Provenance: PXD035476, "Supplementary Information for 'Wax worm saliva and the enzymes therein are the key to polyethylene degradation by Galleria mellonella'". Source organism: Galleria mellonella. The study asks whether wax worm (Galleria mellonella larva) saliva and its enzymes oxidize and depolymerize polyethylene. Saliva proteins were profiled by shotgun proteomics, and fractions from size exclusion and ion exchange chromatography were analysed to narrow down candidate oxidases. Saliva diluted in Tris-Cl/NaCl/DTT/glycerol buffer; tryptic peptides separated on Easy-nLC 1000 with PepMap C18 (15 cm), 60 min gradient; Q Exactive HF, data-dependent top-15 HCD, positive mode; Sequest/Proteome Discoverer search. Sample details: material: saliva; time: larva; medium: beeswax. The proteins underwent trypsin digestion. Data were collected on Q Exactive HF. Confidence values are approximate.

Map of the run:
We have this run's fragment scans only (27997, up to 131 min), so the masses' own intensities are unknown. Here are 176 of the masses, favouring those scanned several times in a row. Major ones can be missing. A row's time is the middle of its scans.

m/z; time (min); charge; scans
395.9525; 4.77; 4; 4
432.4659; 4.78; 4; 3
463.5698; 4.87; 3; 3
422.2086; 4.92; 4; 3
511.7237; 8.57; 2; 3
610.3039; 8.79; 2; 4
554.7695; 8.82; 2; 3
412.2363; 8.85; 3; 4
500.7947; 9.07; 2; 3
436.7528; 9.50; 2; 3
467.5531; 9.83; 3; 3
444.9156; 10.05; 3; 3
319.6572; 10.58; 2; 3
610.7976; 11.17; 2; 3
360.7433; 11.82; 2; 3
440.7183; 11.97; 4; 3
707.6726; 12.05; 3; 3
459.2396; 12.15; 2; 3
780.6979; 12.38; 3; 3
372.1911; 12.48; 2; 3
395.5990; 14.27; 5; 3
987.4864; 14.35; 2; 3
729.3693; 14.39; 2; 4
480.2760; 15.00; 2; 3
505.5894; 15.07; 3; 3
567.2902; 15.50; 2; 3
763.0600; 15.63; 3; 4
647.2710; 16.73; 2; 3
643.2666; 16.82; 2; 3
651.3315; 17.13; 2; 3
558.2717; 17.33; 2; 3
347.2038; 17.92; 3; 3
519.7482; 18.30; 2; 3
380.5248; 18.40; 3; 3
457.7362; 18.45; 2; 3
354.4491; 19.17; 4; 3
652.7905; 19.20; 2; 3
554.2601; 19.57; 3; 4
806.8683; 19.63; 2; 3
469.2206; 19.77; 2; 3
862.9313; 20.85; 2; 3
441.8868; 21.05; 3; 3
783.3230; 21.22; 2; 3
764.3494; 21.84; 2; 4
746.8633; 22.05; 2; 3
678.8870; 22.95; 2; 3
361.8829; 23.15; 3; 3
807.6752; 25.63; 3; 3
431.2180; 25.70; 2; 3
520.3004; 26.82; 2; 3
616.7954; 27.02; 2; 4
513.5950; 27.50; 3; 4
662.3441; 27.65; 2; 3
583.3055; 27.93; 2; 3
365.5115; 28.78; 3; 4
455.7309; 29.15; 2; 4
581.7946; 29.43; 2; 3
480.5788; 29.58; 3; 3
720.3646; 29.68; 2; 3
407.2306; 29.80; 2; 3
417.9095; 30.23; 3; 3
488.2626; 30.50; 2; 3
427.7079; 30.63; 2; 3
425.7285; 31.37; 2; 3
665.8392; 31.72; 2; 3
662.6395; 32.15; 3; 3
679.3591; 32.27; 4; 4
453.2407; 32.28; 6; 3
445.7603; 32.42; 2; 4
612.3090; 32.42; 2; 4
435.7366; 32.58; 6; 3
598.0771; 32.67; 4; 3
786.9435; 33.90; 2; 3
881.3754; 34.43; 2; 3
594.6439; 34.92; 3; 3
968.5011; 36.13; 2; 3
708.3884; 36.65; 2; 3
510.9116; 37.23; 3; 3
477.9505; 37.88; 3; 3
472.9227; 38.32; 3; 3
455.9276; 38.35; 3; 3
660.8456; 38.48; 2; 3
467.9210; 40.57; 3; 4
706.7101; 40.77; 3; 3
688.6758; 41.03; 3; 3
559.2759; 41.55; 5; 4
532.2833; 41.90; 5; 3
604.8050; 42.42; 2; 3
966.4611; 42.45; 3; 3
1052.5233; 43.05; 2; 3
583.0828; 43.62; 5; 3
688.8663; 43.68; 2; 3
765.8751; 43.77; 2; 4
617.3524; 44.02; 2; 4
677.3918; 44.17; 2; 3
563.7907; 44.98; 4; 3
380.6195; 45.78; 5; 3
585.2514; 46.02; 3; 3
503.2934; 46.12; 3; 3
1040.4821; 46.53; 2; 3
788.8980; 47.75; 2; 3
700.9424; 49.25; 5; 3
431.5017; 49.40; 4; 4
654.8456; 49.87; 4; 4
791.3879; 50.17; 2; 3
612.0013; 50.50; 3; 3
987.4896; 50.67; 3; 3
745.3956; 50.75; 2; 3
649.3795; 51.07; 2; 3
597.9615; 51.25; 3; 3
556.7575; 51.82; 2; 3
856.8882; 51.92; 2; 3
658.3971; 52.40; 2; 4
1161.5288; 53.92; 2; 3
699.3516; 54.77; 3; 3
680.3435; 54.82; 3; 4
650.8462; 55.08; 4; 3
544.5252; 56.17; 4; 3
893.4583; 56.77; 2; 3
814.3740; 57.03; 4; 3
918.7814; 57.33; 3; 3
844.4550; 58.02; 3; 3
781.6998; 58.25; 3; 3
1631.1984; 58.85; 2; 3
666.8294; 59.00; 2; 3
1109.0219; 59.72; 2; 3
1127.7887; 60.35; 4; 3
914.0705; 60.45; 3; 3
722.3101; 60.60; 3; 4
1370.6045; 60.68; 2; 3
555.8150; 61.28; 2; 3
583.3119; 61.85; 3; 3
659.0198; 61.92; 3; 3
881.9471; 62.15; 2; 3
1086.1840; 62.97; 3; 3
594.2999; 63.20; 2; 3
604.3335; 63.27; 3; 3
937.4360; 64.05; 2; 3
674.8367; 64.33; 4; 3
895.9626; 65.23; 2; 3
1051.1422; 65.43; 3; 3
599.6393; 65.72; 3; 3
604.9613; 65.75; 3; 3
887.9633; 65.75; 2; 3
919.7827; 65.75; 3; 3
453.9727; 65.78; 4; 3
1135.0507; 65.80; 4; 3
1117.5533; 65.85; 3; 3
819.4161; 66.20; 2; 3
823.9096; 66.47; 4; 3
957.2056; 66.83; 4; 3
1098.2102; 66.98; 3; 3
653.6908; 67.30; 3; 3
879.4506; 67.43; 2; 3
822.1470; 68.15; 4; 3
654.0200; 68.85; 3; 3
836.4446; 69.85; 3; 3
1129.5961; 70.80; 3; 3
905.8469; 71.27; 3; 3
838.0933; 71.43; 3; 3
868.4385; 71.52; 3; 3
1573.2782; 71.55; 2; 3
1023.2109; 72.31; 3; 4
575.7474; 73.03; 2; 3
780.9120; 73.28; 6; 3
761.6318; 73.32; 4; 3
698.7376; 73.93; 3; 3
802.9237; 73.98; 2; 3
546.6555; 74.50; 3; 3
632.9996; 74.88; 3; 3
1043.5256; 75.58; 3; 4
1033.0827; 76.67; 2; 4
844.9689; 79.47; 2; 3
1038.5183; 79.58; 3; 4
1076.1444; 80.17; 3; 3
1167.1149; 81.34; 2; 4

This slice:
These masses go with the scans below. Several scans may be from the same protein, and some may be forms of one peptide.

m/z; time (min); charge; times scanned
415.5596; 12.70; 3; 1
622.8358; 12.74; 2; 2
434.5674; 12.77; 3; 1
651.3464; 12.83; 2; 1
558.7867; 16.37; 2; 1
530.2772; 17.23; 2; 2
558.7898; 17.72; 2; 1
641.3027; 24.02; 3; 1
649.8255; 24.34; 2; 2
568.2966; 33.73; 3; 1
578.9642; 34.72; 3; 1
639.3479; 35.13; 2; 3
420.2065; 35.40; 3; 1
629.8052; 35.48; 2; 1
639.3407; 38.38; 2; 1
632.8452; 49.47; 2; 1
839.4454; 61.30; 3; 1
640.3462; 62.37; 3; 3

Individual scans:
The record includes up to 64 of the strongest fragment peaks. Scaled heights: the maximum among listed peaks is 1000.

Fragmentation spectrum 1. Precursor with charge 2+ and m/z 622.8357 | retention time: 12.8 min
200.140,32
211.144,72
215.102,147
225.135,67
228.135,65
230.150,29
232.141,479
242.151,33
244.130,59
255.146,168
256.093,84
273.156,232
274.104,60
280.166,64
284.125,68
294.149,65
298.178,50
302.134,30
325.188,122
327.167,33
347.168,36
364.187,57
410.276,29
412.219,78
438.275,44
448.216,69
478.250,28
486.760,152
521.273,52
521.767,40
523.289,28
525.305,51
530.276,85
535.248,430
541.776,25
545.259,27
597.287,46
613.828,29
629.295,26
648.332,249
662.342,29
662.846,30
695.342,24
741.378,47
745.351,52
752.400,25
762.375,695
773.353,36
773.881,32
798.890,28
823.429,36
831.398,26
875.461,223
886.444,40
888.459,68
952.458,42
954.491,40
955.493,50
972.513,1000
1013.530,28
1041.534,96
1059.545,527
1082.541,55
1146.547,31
Plausible peptides:
1. GKSPINISTDGR [confident, 99%]
Protein: apyrase (Apl, A0A3G1T1Q5)
Matched peaks:
mz,ion
200.140,int(IN-CO)
211.144,int(PI)
228.135,int(IN)
232.141,y2+
255.146,b3-H2O+
256.093,int(TDG-H2O)
273.156,b3+
274.104,int(TDG)
280.166,int(SPI-H2O)
298.178,int(SPI)
325.188,int(PIN)
347.168,y3+
412.219,int(SPIN)
438.275,int(PINI)
448.216,y4+
478.250,y9-NH3++
486.760,y9++
521.273,y10-H2O++
521.767,y10-NH3++
525.305,int(PINIS)
530.276,y10++
535.248,y5+
613.828,precursor-H2O++
648.332,y6+
745.351,y7-NH3+
762.375,y7+
875.461,y8+
955.493,y9-NH3+
972.513,y9+
1013.530,b10+
1041.534,y10-H2O+
1059.545,y10+

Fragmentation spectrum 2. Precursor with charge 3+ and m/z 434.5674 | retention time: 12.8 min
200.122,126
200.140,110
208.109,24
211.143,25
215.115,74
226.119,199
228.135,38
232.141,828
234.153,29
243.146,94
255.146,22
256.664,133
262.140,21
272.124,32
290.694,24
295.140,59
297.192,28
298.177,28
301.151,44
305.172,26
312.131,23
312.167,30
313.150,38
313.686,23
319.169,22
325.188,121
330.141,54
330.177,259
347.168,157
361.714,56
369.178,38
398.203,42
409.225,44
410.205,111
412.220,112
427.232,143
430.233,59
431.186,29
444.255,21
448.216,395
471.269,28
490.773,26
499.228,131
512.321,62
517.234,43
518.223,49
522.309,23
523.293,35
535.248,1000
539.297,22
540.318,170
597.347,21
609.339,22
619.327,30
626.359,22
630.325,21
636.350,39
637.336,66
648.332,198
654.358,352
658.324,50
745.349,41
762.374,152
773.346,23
Compared with scan 1, the neutral mass is about 57.02 Da heavier. Recurring here: that scan's y2+, y3+, y4+, y5+, y6+ and y7+. Shifted by that mass: scan 1's b3+ to 330.177.
Plausible peptides:
1. (+57.02)-GKSPINISTDGR [leaning, 70%]
2. GK(+57.02)SPINISTDGR [doubtful, 5%]
3. something unlisted [doubtful, 25%]
Localization is not certain.
Protein: apyrase (Apl, A0A3G1T1Q5), if the peptide is right
Matched peaks for the leading candidate:
mz,ion
200.140,int(IN-CO)
211.143,int(PI)
215.115,y2-NH3+
226.119,b2-NH3+
228.135,int(IN)
232.141,y2+
243.146,b2+
298.177,int(SPI)
312.167,b3-H2O+
313.150,b3-NH3+
319.169,b6-NH3++
325.188,int(PIN)
330.141,y3-NH3+
330.177,b3+
347.168,y3+
409.225,b4-H2O+
410.205,b4-NH3+
412.220,int(SPIN)
427.232,b4+
431.186,y4-NH3+
448.216,y4+
512.321,a5+
517.234,y5-H2O+
518.223,y5-NH3+
522.309,b5-H2O+
523.293,b5-NH3+
535.248,y5+
540.318,b5+
626.359,a6+
630.325,y6-H2O+
636.350,b6-H2O+
637.336,b6-NH3+
648.332,y6+
654.358,b6+
745.349,y7-NH3+
762.374,y7+

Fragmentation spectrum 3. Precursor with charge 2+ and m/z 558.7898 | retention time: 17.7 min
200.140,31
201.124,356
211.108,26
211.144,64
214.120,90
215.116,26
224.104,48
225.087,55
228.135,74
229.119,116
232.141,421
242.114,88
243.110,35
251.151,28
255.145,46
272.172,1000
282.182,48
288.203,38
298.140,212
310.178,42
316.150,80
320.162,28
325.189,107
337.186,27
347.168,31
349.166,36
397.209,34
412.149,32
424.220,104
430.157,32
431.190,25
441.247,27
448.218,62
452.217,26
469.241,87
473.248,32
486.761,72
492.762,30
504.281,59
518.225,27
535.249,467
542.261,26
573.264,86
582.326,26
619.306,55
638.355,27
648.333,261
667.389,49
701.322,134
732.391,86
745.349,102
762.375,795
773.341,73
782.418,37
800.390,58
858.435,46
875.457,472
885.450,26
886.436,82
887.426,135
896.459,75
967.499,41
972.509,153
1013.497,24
Relative to scan 1, this peptide measures about 128.09 Da lighter. Recurring here: that scan's y3+, y4+, y5+, y6+, y7+, y8+, y9+ and y9++.
Plausible peptides:
1. (+57.02)-SPINISTDGR [leaning, 80%]
2. something unlisted [doubtful, 20%]
Protein: apyrase (Apl, A0A3G1T1Q5), if the peptide is right
Matched peaks:
mz,ion
200.140,int(IN-CO)
201.124,int(IS)
211.144,int(PI)
214.120,a2+
215.116,y2-NH3+
224.104,b2-H2O+
228.135,int(IN)
232.141,y2+
242.114,b2+
325.189,int(PIN)
337.186,b3-H2O+
347.168,y3+
431.190,y4-NH3+
441.247,a4+
448.218,y4+
452.217,b4-NH3+
469.241,b4+
486.761,y9++
518.225,y5-NH3+
535.249,y5+
582.326,b5+
648.333,y6+
745.349,y7-NH3+
762.375,y7+
858.435,y8-NH3+
875.457,y8+
972.509,y9+

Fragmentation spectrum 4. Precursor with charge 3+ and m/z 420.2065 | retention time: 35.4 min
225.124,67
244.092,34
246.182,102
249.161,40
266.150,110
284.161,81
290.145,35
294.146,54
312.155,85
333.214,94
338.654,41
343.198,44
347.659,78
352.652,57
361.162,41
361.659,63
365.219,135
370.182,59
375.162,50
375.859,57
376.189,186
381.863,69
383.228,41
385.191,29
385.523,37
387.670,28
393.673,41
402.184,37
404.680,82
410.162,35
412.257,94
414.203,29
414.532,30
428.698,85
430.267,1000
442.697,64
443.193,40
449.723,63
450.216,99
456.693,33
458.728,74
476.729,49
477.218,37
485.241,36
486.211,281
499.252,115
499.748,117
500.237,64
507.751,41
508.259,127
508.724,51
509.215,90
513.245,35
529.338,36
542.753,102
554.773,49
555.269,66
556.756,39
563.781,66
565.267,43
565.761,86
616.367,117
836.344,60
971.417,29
Plausible peptides:
1. DQVIVENYIK plus a calcium ion in place of two protons (+37.947 Da), site not determined [fairly confident, 90%]
Protein: apyrase (Apl, A0A3G1T1Q5)
Matched peaks:
mz,ion
244.092,b2+
352.652,y5++
381.863,y9+++
393.673,y6-NH3++
402.184,y6++
414.203,precursor-H2O+++
414.532,precursor-NH3+++
449.723,y7-H2O++
450.216,y7-NH3++
458.728,y7++
499.252,y8-H2O++
499.748,y8-NH3++
508.259,y8++
563.781,y9-NH3++
836.344,b7+

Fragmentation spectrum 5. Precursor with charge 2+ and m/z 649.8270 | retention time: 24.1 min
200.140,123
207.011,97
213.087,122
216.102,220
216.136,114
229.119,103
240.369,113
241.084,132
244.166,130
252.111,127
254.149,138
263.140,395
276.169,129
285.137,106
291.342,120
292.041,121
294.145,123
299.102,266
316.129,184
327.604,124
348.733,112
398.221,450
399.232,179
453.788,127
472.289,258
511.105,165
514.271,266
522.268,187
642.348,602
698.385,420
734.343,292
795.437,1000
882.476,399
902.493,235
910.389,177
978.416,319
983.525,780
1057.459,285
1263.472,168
Plausible peptides:
1. WETSPPEPVTR [confident, 99%]
Protein: Uncharacterized protein LOC113509769 (LOC113509769, A0A6J1W829)
Matched peaks:
mz,ion
276.169,y2+
316.129,b2+
398.221,y7++
472.289,y4+
698.385,y6+
795.437,y7+
882.476,y8+
983.525,y9+

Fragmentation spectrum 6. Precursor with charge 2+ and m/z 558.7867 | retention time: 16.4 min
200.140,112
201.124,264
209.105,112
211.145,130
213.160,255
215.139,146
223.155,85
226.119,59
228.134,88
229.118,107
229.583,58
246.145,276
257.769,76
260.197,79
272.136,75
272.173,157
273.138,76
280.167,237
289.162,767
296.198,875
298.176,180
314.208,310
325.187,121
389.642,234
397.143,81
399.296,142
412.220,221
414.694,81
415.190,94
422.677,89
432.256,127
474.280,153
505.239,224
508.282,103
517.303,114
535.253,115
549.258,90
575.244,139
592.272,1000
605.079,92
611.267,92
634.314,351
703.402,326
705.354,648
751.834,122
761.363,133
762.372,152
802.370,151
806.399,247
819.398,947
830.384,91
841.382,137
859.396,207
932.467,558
Plausible peptides: no confident match

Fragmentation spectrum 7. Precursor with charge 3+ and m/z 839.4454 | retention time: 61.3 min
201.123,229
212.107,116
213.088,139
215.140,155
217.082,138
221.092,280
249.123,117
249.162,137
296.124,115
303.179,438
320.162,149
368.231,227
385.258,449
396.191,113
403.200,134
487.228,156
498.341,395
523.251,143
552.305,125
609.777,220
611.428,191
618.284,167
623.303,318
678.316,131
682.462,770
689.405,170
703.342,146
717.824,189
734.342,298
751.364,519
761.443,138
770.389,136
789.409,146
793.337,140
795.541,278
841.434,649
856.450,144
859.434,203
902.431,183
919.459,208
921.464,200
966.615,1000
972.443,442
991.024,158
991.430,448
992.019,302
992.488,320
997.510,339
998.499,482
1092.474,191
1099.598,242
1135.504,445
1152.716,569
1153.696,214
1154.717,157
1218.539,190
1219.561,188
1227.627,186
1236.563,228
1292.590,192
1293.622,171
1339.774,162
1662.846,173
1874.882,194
Plausible peptides:
1. PAYHSTLSDYTQSVGNLALLPLR [confident, 99%]
Protein: Actin-related protein 2/3 complex subunit 3 (LOC113515049, A0A6J1WJX4)
Matched peaks:
mz,ion
368.231,y3-NH3+
385.258,y3+
498.341,y4+
609.777,b11-H2O++
611.428,y5+
682.462,y6+
717.824,b13-NH3++
770.389,b7+
795.541,y7+
966.615,y9+
972.443,b9+
1135.504,b10+
1152.716,y11+
1218.539,b11-H2O+
1236.563,b11+

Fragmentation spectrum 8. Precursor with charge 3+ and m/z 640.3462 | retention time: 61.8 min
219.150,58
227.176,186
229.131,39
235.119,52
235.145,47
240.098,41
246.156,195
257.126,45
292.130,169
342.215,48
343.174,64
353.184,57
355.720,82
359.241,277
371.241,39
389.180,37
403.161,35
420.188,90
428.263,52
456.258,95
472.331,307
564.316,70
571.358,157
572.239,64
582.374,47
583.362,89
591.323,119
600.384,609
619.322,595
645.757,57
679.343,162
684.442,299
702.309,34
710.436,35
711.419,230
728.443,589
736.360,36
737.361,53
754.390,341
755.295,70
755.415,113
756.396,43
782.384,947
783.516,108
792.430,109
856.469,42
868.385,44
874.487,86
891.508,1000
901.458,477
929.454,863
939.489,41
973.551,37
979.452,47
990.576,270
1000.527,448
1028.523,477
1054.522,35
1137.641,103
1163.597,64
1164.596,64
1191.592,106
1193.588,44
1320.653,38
Plausible peptides:
1. RGEIYYFVYQQILAR [leaning, 75%]
2. something unlisted [doubtful, 25%]
Matched peaks:
mz,ion
227.176,int(IL)
229.131,y2-NH3+
246.156,y2+
257.126,int(QQ)
292.130,int(YQ)
342.215,y3-NH3+
343.174,b3+
359.241,y3+
420.188,int(YQQ)
428.263,a4+
456.258,b4+
472.331,y4+
583.362,y5-NH3+
591.323,a5+
600.384,y5+
619.322,b5+
711.419,y6-NH3+
728.443,y6+
754.390,a6+
782.384,b6+
874.487,y7-NH3+
891.508,y7+
901.458,a7+
929.454,b7+
973.551,y8-NH3+
990.576,y8+
1000.527,a8+
1028.523,b8+
1137.641,y9+
1163.597,a9+
1164.596,a9+ isotope
1191.592,b9+

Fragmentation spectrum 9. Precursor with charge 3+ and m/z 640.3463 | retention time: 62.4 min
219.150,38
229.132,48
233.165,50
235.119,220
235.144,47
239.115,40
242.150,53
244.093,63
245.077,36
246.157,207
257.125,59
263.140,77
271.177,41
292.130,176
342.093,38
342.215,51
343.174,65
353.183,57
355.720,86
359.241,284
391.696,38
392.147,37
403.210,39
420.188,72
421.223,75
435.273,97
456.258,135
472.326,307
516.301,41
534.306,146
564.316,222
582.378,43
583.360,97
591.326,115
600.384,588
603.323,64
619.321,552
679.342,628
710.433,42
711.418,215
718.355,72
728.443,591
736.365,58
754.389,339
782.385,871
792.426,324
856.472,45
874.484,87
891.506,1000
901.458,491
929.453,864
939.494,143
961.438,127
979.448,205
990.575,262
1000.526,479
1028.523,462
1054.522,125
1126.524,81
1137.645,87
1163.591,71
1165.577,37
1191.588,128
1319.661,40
Plausible peptides:
1. RGEIYYFVYQQILAR [leaning, 75%]
2. something unlisted [doubtful, 25%]
Matched peaks:
mz,ion
229.132,y2-NH3+
235.144,int(VY-CO)
242.150,int(QI)
246.157,y2+
257.125,int(QQ)
263.140,int(VY)
292.130,int(YQ)
342.215,y3-NH3+
343.174,b3+
359.241,y3+
391.696,b6++
420.188,int(YQQ)
456.258,b4+
472.326,y4+
583.360,y5-NH3+
591.326,a5+
600.384,y5+
619.321,b5+
711.418,y6-NH3+
728.443,y6+
754.389,a6+
782.385,b6+
874.484,y7-NH3+
891.506,y7+
901.458,a7+
929.453,b7+
990.575,y8+
1000.526,a8+
1028.523,b8+
1137.645,y9+
1163.591,a9+
1191.588,b9+

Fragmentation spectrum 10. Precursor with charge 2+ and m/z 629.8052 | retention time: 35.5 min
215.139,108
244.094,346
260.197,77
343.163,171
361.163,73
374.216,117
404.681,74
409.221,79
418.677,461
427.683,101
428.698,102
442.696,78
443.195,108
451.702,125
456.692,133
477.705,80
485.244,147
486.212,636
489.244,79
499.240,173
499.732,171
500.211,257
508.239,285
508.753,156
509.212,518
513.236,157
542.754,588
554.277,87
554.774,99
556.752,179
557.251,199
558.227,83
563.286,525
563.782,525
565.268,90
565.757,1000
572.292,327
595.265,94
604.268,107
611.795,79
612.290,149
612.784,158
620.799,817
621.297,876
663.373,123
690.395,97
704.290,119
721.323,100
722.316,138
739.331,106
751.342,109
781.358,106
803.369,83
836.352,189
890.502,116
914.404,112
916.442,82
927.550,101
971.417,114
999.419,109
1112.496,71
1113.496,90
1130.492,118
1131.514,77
Plausible peptides:
1. DQVIVENYIK with a calcium ion in place of two protons (+37.947 Da); the site is not settled [fairly confident, 90%]
Protein: apyrase (Apl, A0A3G1T1Q5)
Matched peaks:
mz,ion
244.094,b2+
260.197,y2+
343.163,b3+
563.286,y9-H2O++
563.782,y9-NH3++
572.292,y9++
620.799,precursor-H2O++
621.297,precursor-NH3++
704.290,y5+
722.316,b6+
803.369,y6+
836.352,b7+
916.442,y7+
971.417,a8+
999.419,b8+
1112.496,b9+
1113.496,b9+ isotope

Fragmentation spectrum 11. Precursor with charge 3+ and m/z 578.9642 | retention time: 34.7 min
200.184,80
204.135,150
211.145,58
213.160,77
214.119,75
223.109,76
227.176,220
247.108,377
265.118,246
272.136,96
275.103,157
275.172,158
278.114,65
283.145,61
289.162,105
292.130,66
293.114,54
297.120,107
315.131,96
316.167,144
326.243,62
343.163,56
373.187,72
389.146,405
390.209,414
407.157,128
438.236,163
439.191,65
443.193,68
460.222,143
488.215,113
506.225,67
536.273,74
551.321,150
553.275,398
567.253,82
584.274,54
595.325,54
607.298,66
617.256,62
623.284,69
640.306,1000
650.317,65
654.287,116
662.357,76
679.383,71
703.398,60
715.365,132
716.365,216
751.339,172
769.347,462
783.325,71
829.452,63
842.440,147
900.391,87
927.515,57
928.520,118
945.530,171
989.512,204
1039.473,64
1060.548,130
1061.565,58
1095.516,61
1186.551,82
Plausible peptides:
1. GAPPIIFAEDEEYKR [fairly confident, 90%]
Protein: acetyl-CoA C-acetyltransferase (LOC113515869, A0A6J1WLX9)
Matched peaks:
mz,ion
289.162,y4-H2O++
536.273,y13+++
595.325,y4+
650.317,y10++
1039.473,y8+
1186.551,y9+

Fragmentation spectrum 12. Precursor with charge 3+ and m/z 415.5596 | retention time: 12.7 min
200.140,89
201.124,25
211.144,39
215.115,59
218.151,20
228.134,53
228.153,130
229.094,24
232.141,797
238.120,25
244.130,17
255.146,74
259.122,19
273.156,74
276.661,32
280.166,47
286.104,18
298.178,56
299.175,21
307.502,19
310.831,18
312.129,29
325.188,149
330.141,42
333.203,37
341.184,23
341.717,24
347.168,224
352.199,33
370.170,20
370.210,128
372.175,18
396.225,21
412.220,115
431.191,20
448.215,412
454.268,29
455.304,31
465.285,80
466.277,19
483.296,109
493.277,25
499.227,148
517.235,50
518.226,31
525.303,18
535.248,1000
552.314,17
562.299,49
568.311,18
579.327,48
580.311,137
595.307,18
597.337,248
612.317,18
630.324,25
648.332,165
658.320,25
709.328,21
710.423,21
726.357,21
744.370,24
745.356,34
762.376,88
The same neutral mass as scan 1, at another charge and at about the same time. Shared peaks include that scan's b3+, y2+, y3+, y4+, y5+, y6+ and y7+.
Plausible peptides:
1. GKSPINISTDGR [confident, 99%]
Protein: apyrase (Apl, A0A3G1T1Q5)
Matched peaks:
mz,ion
200.140,int(IN-CO)
201.124,int(IS)
211.144,int(PI)
215.115,y2-NH3+
228.134,int(IN)
232.141,y2+
255.146,b3-H2O+
259.122,y5-H2O++
273.156,b3+
280.166,int(SPI-H2O)
298.178,int(SPI)
299.175,b6++
325.188,int(PIN)
330.141,y3-NH3+
347.168,y3+
352.199,b4-H2O+
370.210,b4+
412.220,int(SPIN)
431.191,y4-NH3+
448.215,y4+
465.285,b5-H2O+
483.296,b5+
517.235,y5-H2O+
518.226,y5-NH3+
525.303,int(PINIS)
535.248,y5+
579.327,b6-H2O+
580.311,b6-NH3+
597.337,b6+
630.324,y6-H2O+
648.332,y6+
710.423,b7+
744.370,y7-H2O+
745.356,y7-NH3+
762.376,y7+

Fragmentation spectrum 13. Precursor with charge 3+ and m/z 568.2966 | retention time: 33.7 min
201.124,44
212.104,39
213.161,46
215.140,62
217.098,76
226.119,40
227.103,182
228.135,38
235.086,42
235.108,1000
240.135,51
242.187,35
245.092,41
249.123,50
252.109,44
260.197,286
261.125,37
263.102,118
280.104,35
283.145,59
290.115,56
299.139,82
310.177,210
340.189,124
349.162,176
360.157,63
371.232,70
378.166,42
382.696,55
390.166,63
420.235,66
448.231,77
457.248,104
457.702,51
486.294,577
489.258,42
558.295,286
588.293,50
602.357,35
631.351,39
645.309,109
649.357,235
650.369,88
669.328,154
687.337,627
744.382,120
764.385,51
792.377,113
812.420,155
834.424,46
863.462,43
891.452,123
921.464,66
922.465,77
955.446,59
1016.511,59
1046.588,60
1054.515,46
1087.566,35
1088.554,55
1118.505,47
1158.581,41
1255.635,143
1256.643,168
Plausible peptides:
1. VPNHPAAGFYYPELK [fairly confident, 90%]
Protein: Uncharacterized protein LOC113509769 (LOC113509769, A0A6J1W829)
Matched peaks:
mz,ion
240.135,int(PAA)
242.187,y2-H2O+
260.197,y2+
340.189,int(PEL)
349.162,int(PNH)
371.232,y3-H2O+
390.166,int(YPE)
420.235,a4+
448.231,b4+
486.294,y4+
588.293,int(PNHPAA)
631.351,y5-H2O+
649.357,y5+
744.382,b8+
812.420,y6+
891.452,b9+
1016.511,y8+
1054.515,b10+
1158.581,y10+
1255.635,y11+
1256.643,y11+ isotope

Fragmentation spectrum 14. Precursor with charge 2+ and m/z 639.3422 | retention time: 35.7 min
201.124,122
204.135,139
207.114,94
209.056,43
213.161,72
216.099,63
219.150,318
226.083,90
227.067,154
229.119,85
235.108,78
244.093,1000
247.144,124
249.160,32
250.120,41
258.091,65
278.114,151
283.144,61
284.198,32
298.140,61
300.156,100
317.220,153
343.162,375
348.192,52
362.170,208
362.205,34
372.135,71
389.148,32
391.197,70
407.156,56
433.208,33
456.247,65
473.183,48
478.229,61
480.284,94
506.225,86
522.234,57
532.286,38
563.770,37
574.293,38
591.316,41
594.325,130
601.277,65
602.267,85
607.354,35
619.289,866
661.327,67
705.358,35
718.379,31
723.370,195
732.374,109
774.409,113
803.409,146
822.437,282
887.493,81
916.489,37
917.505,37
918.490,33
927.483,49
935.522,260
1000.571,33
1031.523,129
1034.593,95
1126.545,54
Plausible peptides: no peptide assigned

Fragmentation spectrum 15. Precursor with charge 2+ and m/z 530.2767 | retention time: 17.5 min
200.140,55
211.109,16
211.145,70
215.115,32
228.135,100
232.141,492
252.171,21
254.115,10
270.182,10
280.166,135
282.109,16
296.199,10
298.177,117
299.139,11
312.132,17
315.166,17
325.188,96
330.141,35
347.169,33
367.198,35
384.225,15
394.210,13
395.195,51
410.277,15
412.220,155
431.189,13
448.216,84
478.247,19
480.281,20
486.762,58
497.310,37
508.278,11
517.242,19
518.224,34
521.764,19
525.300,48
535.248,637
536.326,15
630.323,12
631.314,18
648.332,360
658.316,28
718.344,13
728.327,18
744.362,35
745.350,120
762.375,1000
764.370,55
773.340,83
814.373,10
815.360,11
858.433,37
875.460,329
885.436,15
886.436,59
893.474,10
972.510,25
Relative to scan 1, this peptide measures about 185.12 Da lighter. Shared peaks include that scan's y3+, y4+, y5+, y6+, y7+, y8+, y9+ and y9++.
Plausible peptides:
1. SPINISTDGR [confident, 99%]
Protein: apyrase (Apl, A0A3G1T1Q5)
Matched peaks:
mz,ion
200.140,int(IN-CO)
211.145,int(PI)
215.115,y2-NH3+
228.135,int(IN)
232.141,y2+
270.182,a3+
280.166,b3-H2O+
298.177,b3+
315.166,int(NIS)
325.188,int(PIN)
330.141,y3-NH3+
347.169,y3+
384.225,a4+
394.210,b4-H2O+
395.195,b4-NH3+
412.220,b4+
431.189,y4-NH3+
448.216,y4+
478.247,y9-NH3++
486.762,y9++
497.310,a5+
508.278,b5-NH3+
517.242,y5-H2O+
518.224,y5-NH3+
521.764,precursor-NH3++
525.300,b5+
535.248,y5+
630.323,y6-H2O+
648.332,y6+
744.362,y7-H2O+
745.350,y7-NH3+
762.375,y7+
858.433,y8-NH3+
875.460,y8+
885.436,b9+
972.510,y9+

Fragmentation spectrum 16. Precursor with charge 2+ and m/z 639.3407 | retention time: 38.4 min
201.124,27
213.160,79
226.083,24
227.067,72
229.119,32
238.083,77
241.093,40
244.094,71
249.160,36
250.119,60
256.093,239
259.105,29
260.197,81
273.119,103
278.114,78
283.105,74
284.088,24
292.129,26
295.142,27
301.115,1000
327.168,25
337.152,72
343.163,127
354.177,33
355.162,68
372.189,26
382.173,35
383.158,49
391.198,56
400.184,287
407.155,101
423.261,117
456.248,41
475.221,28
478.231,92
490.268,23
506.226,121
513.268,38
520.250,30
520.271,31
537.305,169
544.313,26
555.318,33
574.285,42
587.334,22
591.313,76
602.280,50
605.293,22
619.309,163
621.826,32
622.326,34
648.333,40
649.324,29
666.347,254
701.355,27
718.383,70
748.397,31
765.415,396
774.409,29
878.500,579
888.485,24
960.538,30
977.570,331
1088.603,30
Plausible peptides:
1. D(+57.02)QVIVENYIK [tentative, 45%]
2. (+57.02)-DQVIVENYIK [doubtful, 30%]
3. something unlisted [doubtful, 25%]
Localization is not certain.
Protein: apyrase (Apl, A0A3G1T1Q5), if the peptide is right
Matched peaks for the leading candidate:
mz,ion
201.124,int(VE-CO)
213.160,int(VI)
226.083,int(EN-H2O)
229.119,int(VE)
244.094,int(EN)
250.119,int(NY-CO)
260.197,y2+
273.119,a2+
278.114,int(NY)
283.105,b2-H2O+
284.088,b2-NH3+
301.115,b2+
343.163,int(VEN)
372.189,a3+
382.173,b3-H2O+
383.158,b3-NH3+
391.198,int(NYI)
400.184,b3+
407.155,int(ENY)
423.261,y3+
456.248,int(IVEN)
506.226,int(VENY)
513.268,b4+
537.305,y4+
544.313,y9-H2O++
648.333,y5-H2O+
649.324,y5-NH3+
666.347,y5+
748.397,y6-NH3+
765.415,y6+
878.500,y7+
960.538,y8-NH3+
977.570,y8+
1088.603,y9-NH3+

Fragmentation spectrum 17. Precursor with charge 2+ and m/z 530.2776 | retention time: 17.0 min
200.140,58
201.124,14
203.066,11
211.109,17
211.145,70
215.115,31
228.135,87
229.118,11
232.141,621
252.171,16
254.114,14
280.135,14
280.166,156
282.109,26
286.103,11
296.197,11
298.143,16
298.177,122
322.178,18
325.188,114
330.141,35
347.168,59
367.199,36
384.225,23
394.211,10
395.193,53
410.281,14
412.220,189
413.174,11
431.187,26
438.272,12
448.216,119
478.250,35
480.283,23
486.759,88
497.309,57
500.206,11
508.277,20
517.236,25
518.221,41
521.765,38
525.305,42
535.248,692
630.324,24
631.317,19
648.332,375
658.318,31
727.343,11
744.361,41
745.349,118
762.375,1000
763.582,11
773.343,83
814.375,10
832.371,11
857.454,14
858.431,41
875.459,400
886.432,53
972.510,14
The same precursor as scan 15. Recurring here: scan 15's y3+, y4+, y5+, y6+, y7+, y8+, y9+ and y9++.
Plausible peptides:
1. SPINISTDGR [confident, 99%]
Protein: apyrase (Apl, A0A3G1T1Q5)
Matched peaks:
mz,ion
200.140,int(IN-CO)
201.124,int(IS)
211.145,int(PI)
215.115,y2-NH3+
228.135,int(IN)
232.141,y2+
280.166,b3-H2O+
298.177,b3+
325.188,int(PIN)
330.141,y3-NH3+
347.168,y3+
384.225,a4+
394.211,b4-H2O+
395.193,b4-NH3+
412.220,b4+
431.187,y4-NH3+
438.272,int(PINI)
448.216,y4+
478.250,y9-NH3++
486.759,y9++
497.309,a5+
508.277,b5-NH3+
517.236,y5-H2O+
518.221,y5-NH3+
521.765,precursor-NH3++
525.305,b5+
535.248,y5+
630.324,y6-H2O+
648.332,y6+
744.361,y7-H2O+
745.349,y7-NH3+
762.375,y7+
857.454,y8-H2O+
858.431,y8-NH3+
875.459,y8+
972.510,y9+

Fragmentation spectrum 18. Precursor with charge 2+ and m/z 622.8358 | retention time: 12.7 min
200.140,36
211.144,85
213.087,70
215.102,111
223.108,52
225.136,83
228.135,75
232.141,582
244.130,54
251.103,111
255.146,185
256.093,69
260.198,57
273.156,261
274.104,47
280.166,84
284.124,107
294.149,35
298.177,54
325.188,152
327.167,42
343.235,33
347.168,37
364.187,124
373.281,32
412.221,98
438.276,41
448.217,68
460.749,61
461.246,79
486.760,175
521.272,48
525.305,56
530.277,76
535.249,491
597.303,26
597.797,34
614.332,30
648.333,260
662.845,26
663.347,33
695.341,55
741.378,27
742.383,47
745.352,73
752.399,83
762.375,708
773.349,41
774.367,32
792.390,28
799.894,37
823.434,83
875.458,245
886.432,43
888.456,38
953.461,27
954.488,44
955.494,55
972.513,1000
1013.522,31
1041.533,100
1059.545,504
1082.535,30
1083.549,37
Same neutral mass as scan 12, in a different charge state and at about the same time. Shared peaks include that scan's b3+, y2+, y3+, y4+, y5+, y6+ and y7+.
Plausible peptides:
1. GKSPINISTDGR [confident, 99%]
Protein: apyrase (Apl, A0A3G1T1Q5)
Matched peaks:
mz,ion
200.140,int(IN-CO)
211.144,int(PI)
228.135,int(IN)
232.141,y2+
255.146,b3-H2O+
256.093,int(TDG-H2O)
273.156,b3+
274.104,int(TDG)
280.166,int(SPI-H2O)
298.177,int(SPI)
325.188,int(PIN)
347.168,y3+
412.221,int(SPIN)
438.276,int(PINI)
448.217,y4+
486.760,y9++
521.272,y10-H2O++
525.305,int(PINIS)
530.277,y10++
535.249,y5+
648.333,y6+
745.352,y7-NH3+
762.375,y7+
875.458,y8+
955.494,y9-NH3+
972.513,y9+
1013.522,b10+
1041.533,y10-H2O+
1059.545,y10+

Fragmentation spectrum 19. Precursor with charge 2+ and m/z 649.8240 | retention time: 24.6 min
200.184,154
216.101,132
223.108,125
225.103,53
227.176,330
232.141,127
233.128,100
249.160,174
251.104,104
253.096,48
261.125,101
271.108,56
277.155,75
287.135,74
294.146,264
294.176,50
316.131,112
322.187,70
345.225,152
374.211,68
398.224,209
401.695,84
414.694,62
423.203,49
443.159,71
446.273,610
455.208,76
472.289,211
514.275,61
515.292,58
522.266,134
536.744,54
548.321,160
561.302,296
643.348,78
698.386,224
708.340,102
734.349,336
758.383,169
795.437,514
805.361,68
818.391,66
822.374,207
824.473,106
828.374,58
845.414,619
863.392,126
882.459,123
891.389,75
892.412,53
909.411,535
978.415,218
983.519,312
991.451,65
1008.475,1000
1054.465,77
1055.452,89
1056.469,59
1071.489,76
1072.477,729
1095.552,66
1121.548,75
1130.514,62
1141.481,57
Same precursor as scan 5. Recurring here: scan 5's b2+, y4+, y6+, y7+, y7++ and y9+.
Plausible peptides:
1. WETSPPEPVTR [confident, 99%]
Protein: Uncharacterized protein LOC113509769 (LOC113509769, A0A6J1W829)
Matched peaks:
mz,ion
316.131,b2+
398.224,y7++
472.289,y4+
698.386,y6+
795.437,y7+
983.519,y9+

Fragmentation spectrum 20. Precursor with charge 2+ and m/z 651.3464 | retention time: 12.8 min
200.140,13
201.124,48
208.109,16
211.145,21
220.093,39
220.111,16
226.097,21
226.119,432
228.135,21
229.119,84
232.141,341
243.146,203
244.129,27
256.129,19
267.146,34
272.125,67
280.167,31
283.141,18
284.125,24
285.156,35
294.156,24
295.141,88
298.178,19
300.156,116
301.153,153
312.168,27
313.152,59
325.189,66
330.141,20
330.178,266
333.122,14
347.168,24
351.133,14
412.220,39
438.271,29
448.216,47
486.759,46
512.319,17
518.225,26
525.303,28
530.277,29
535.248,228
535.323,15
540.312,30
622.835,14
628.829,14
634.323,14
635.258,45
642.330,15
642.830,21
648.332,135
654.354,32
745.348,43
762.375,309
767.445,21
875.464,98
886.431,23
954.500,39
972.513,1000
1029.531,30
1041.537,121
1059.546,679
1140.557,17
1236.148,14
Relative to scan 18, the neutral mass is about 57.02 Da heavier. The peaks in common include scan 18's y5+, y6+, y7+, y8+, y9+, y9++, y10+ and y10++. Moved by the same mass: that scan's b3+ to 330.178.
Plausible peptides:
1. GK(+57.02)SPINISTDGR [tentative, 60%]
2. (+57.02)-GKSPINISTDGR [doubtful, 15%]
3. something unlisted [doubtful, 25%]
Localization is not certain.
Protein: apyrase (Apl, A0A3G1T1Q5), if the peptide is right
Matched peaks for the leading candidate:
mz,ion
200.140,int(IN-CO)
201.124,int(IS)
211.145,int(PI)
226.119,b2-NH3+
228.135,int(IN)
232.141,y2+
243.146,b2+
280.167,int(SPI-H2O)
298.178,int(SPI)
312.168,b3-H2O+
313.152,b3-NH3+
325.189,int(PIN)
330.141,y3-NH3+
330.178,b3+
347.168,y3+
412.220,int(SPIN)
438.271,int(PINI)
448.216,y4+
486.759,y9++
512.319,a5+
518.225,y5-NH3+
525.303,int(PINIS)
530.277,y10++
535.248,y5+
540.312,b5+
622.835,y11++
642.830,precursor-NH3++
648.332,y6+
654.354,b6+
745.348,y7-NH3+
762.375,y7+
767.445,b7+
875.464,y8+
954.500,y9-H2O+
972.513,y9+
1041.537,y10-H2O+
1059.546,y10+

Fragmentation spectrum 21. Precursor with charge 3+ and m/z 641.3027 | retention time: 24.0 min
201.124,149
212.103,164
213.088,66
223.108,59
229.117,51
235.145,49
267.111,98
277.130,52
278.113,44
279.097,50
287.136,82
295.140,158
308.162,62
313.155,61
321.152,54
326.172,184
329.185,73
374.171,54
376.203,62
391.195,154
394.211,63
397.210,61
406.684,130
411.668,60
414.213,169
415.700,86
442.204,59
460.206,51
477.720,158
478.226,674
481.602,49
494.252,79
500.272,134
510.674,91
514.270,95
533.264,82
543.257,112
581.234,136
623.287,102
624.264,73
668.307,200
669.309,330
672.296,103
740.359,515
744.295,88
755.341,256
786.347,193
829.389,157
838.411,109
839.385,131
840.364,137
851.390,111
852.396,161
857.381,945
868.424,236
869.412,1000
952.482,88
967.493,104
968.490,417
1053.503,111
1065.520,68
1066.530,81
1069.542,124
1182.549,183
Plausible peptides:
1. LYHEENAPVEVYSSER [confident, 99%]
Protein: Cartilage oligomeric matrix protein (LOC113521983, A0A6J1X888)
Matched peaks:
mz,ion
201.124,int(VE-CO)
229.117,int(VE)
267.111,int(HE)
287.136,y2-NH3+
308.162,int(PVE-H2O)
321.152,y5++
326.172,int(PVE)
374.171,y3-NH3+
391.195,y3+
397.210,int(APVE)
414.213,b3+
477.720,b8++
478.226,y4+
533.264,y9++
543.257,b4+
623.287,y5-H2O+
624.264,y5-NH3+
672.296,b5+
740.359,y6+
786.347,b6+
829.389,a7+
840.364,b7-NH3+
851.390,y7-H2O+
857.381,b7+
869.412,y7+
1053.503,b9+
1065.520,y9+
1066.530,y9+ isotope
1182.549,b10+

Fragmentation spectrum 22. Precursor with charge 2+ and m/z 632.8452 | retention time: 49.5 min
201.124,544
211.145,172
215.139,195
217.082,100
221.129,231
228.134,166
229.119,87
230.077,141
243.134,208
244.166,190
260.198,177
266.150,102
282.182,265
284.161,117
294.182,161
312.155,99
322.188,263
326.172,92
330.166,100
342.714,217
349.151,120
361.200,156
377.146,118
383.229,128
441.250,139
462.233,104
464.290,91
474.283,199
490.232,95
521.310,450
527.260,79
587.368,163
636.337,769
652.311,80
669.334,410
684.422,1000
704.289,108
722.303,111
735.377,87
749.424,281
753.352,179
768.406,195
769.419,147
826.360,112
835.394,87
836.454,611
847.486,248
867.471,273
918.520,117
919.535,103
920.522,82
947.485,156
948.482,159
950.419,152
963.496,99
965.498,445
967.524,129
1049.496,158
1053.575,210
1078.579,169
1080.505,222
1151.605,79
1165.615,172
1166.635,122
Plausible peptides:
1. VSLESLN(+0.98)GGFLK [confident, 99%]
Protein: Cartilage oligomeric matrix protein (LOC113521983, A0A6J1X888)
Matched peaks:
mz,ion
230.077,int(N(+0.98)GG)
260.198,y2+
282.182,b3-H2O+
312.155,int(SLE-H2O)
330.166,int(SLE)
377.146,int(N(+0.98)GGF)
464.290,y4+
521.310,y5+
636.337,y6+
749.424,y7+
836.454,y8+
947.485,y9-H2O+
948.482,y9-NH3+
965.498,y9+
1078.579,y10+
1165.615,y11+

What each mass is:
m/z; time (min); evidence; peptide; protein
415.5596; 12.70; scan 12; GKSPINISTDGR; Apl
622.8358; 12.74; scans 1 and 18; GKSPINISTDGR; Apl
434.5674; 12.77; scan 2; (+57.02)-GKSPINISTDGR (uncertain); Apl, if the peptide is right
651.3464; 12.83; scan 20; GK(+57.02)SPINISTDGR (uncertain); Apl, if the peptide is right
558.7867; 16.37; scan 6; unassigned; -
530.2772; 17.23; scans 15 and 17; SPINISTDGR; Apl
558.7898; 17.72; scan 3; (+57.02)-SPINISTDGR (uncertain); Apl, if the peptide is right
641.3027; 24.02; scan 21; LYHEENAPVEVYSSER; Cartilage oligomeric matrix protein (A0A6J1X888)
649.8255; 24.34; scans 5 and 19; WETSPPEPVTR; Uncharacterized protein LOC113509769 (A0A6J1W829)
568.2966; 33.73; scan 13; VPNHPAAGFYYPELK; Uncharacterized protein LOC113509769 (A0A6J1W829)
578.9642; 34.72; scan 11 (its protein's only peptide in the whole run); GAPPIIFAEDEEYKR; acetyl-CoA C-acetyltransferase (A0A6J1WLX9) (rests on one peptide)
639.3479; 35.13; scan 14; unassigned; -
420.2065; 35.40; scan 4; DQVIVENYIK and a calcium ion in place of two protons (+37.947 Da), position not fixed by the fragments; Apl
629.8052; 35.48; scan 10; DQVIVENYIK + a calcium ion in place of two protons (+37.947 Da) (site open); Apl
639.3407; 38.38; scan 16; D(+57.02)QVIVENYIK (only a guess); Apl, if the peptide is right
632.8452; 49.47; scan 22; VSLESLN(+0.98)GGFLK; Cartilage oligomeric matrix protein (A0A6J1X888)
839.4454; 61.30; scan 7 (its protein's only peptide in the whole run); PAYHSTLSDYTQSVGNLALLPLR; Actin-related protein 2/3 complex subunit 3 (A0A6J1WJX4) (rests on one peptide)
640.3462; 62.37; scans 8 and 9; RGEIYYFVYQQILAR (uncertain); -

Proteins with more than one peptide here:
- Scans 1, 4, 10, 12, 15, 17 and 18: 3 peptides of apyrase (Apl, A0A3G1T1Q5). These scans cover residues 519-540 of its 545 residues. Scans 2, 3, 16 and 20 may belong here too.
- Scans 5, 13 and 19: 2 peptides of Uncharacterized protein LOC113509769 (LOC113509769, A0A6J1W829). These scans cover residues 187-197 and 202-216 of its 424 residues.
- Scans 21 and 22: 2 peptides of Cartilage oligomeric matrix protein (LOC113521983, A0A6J1X888). These scans cover residues 85-96 and 150-165 of its 1135 residues.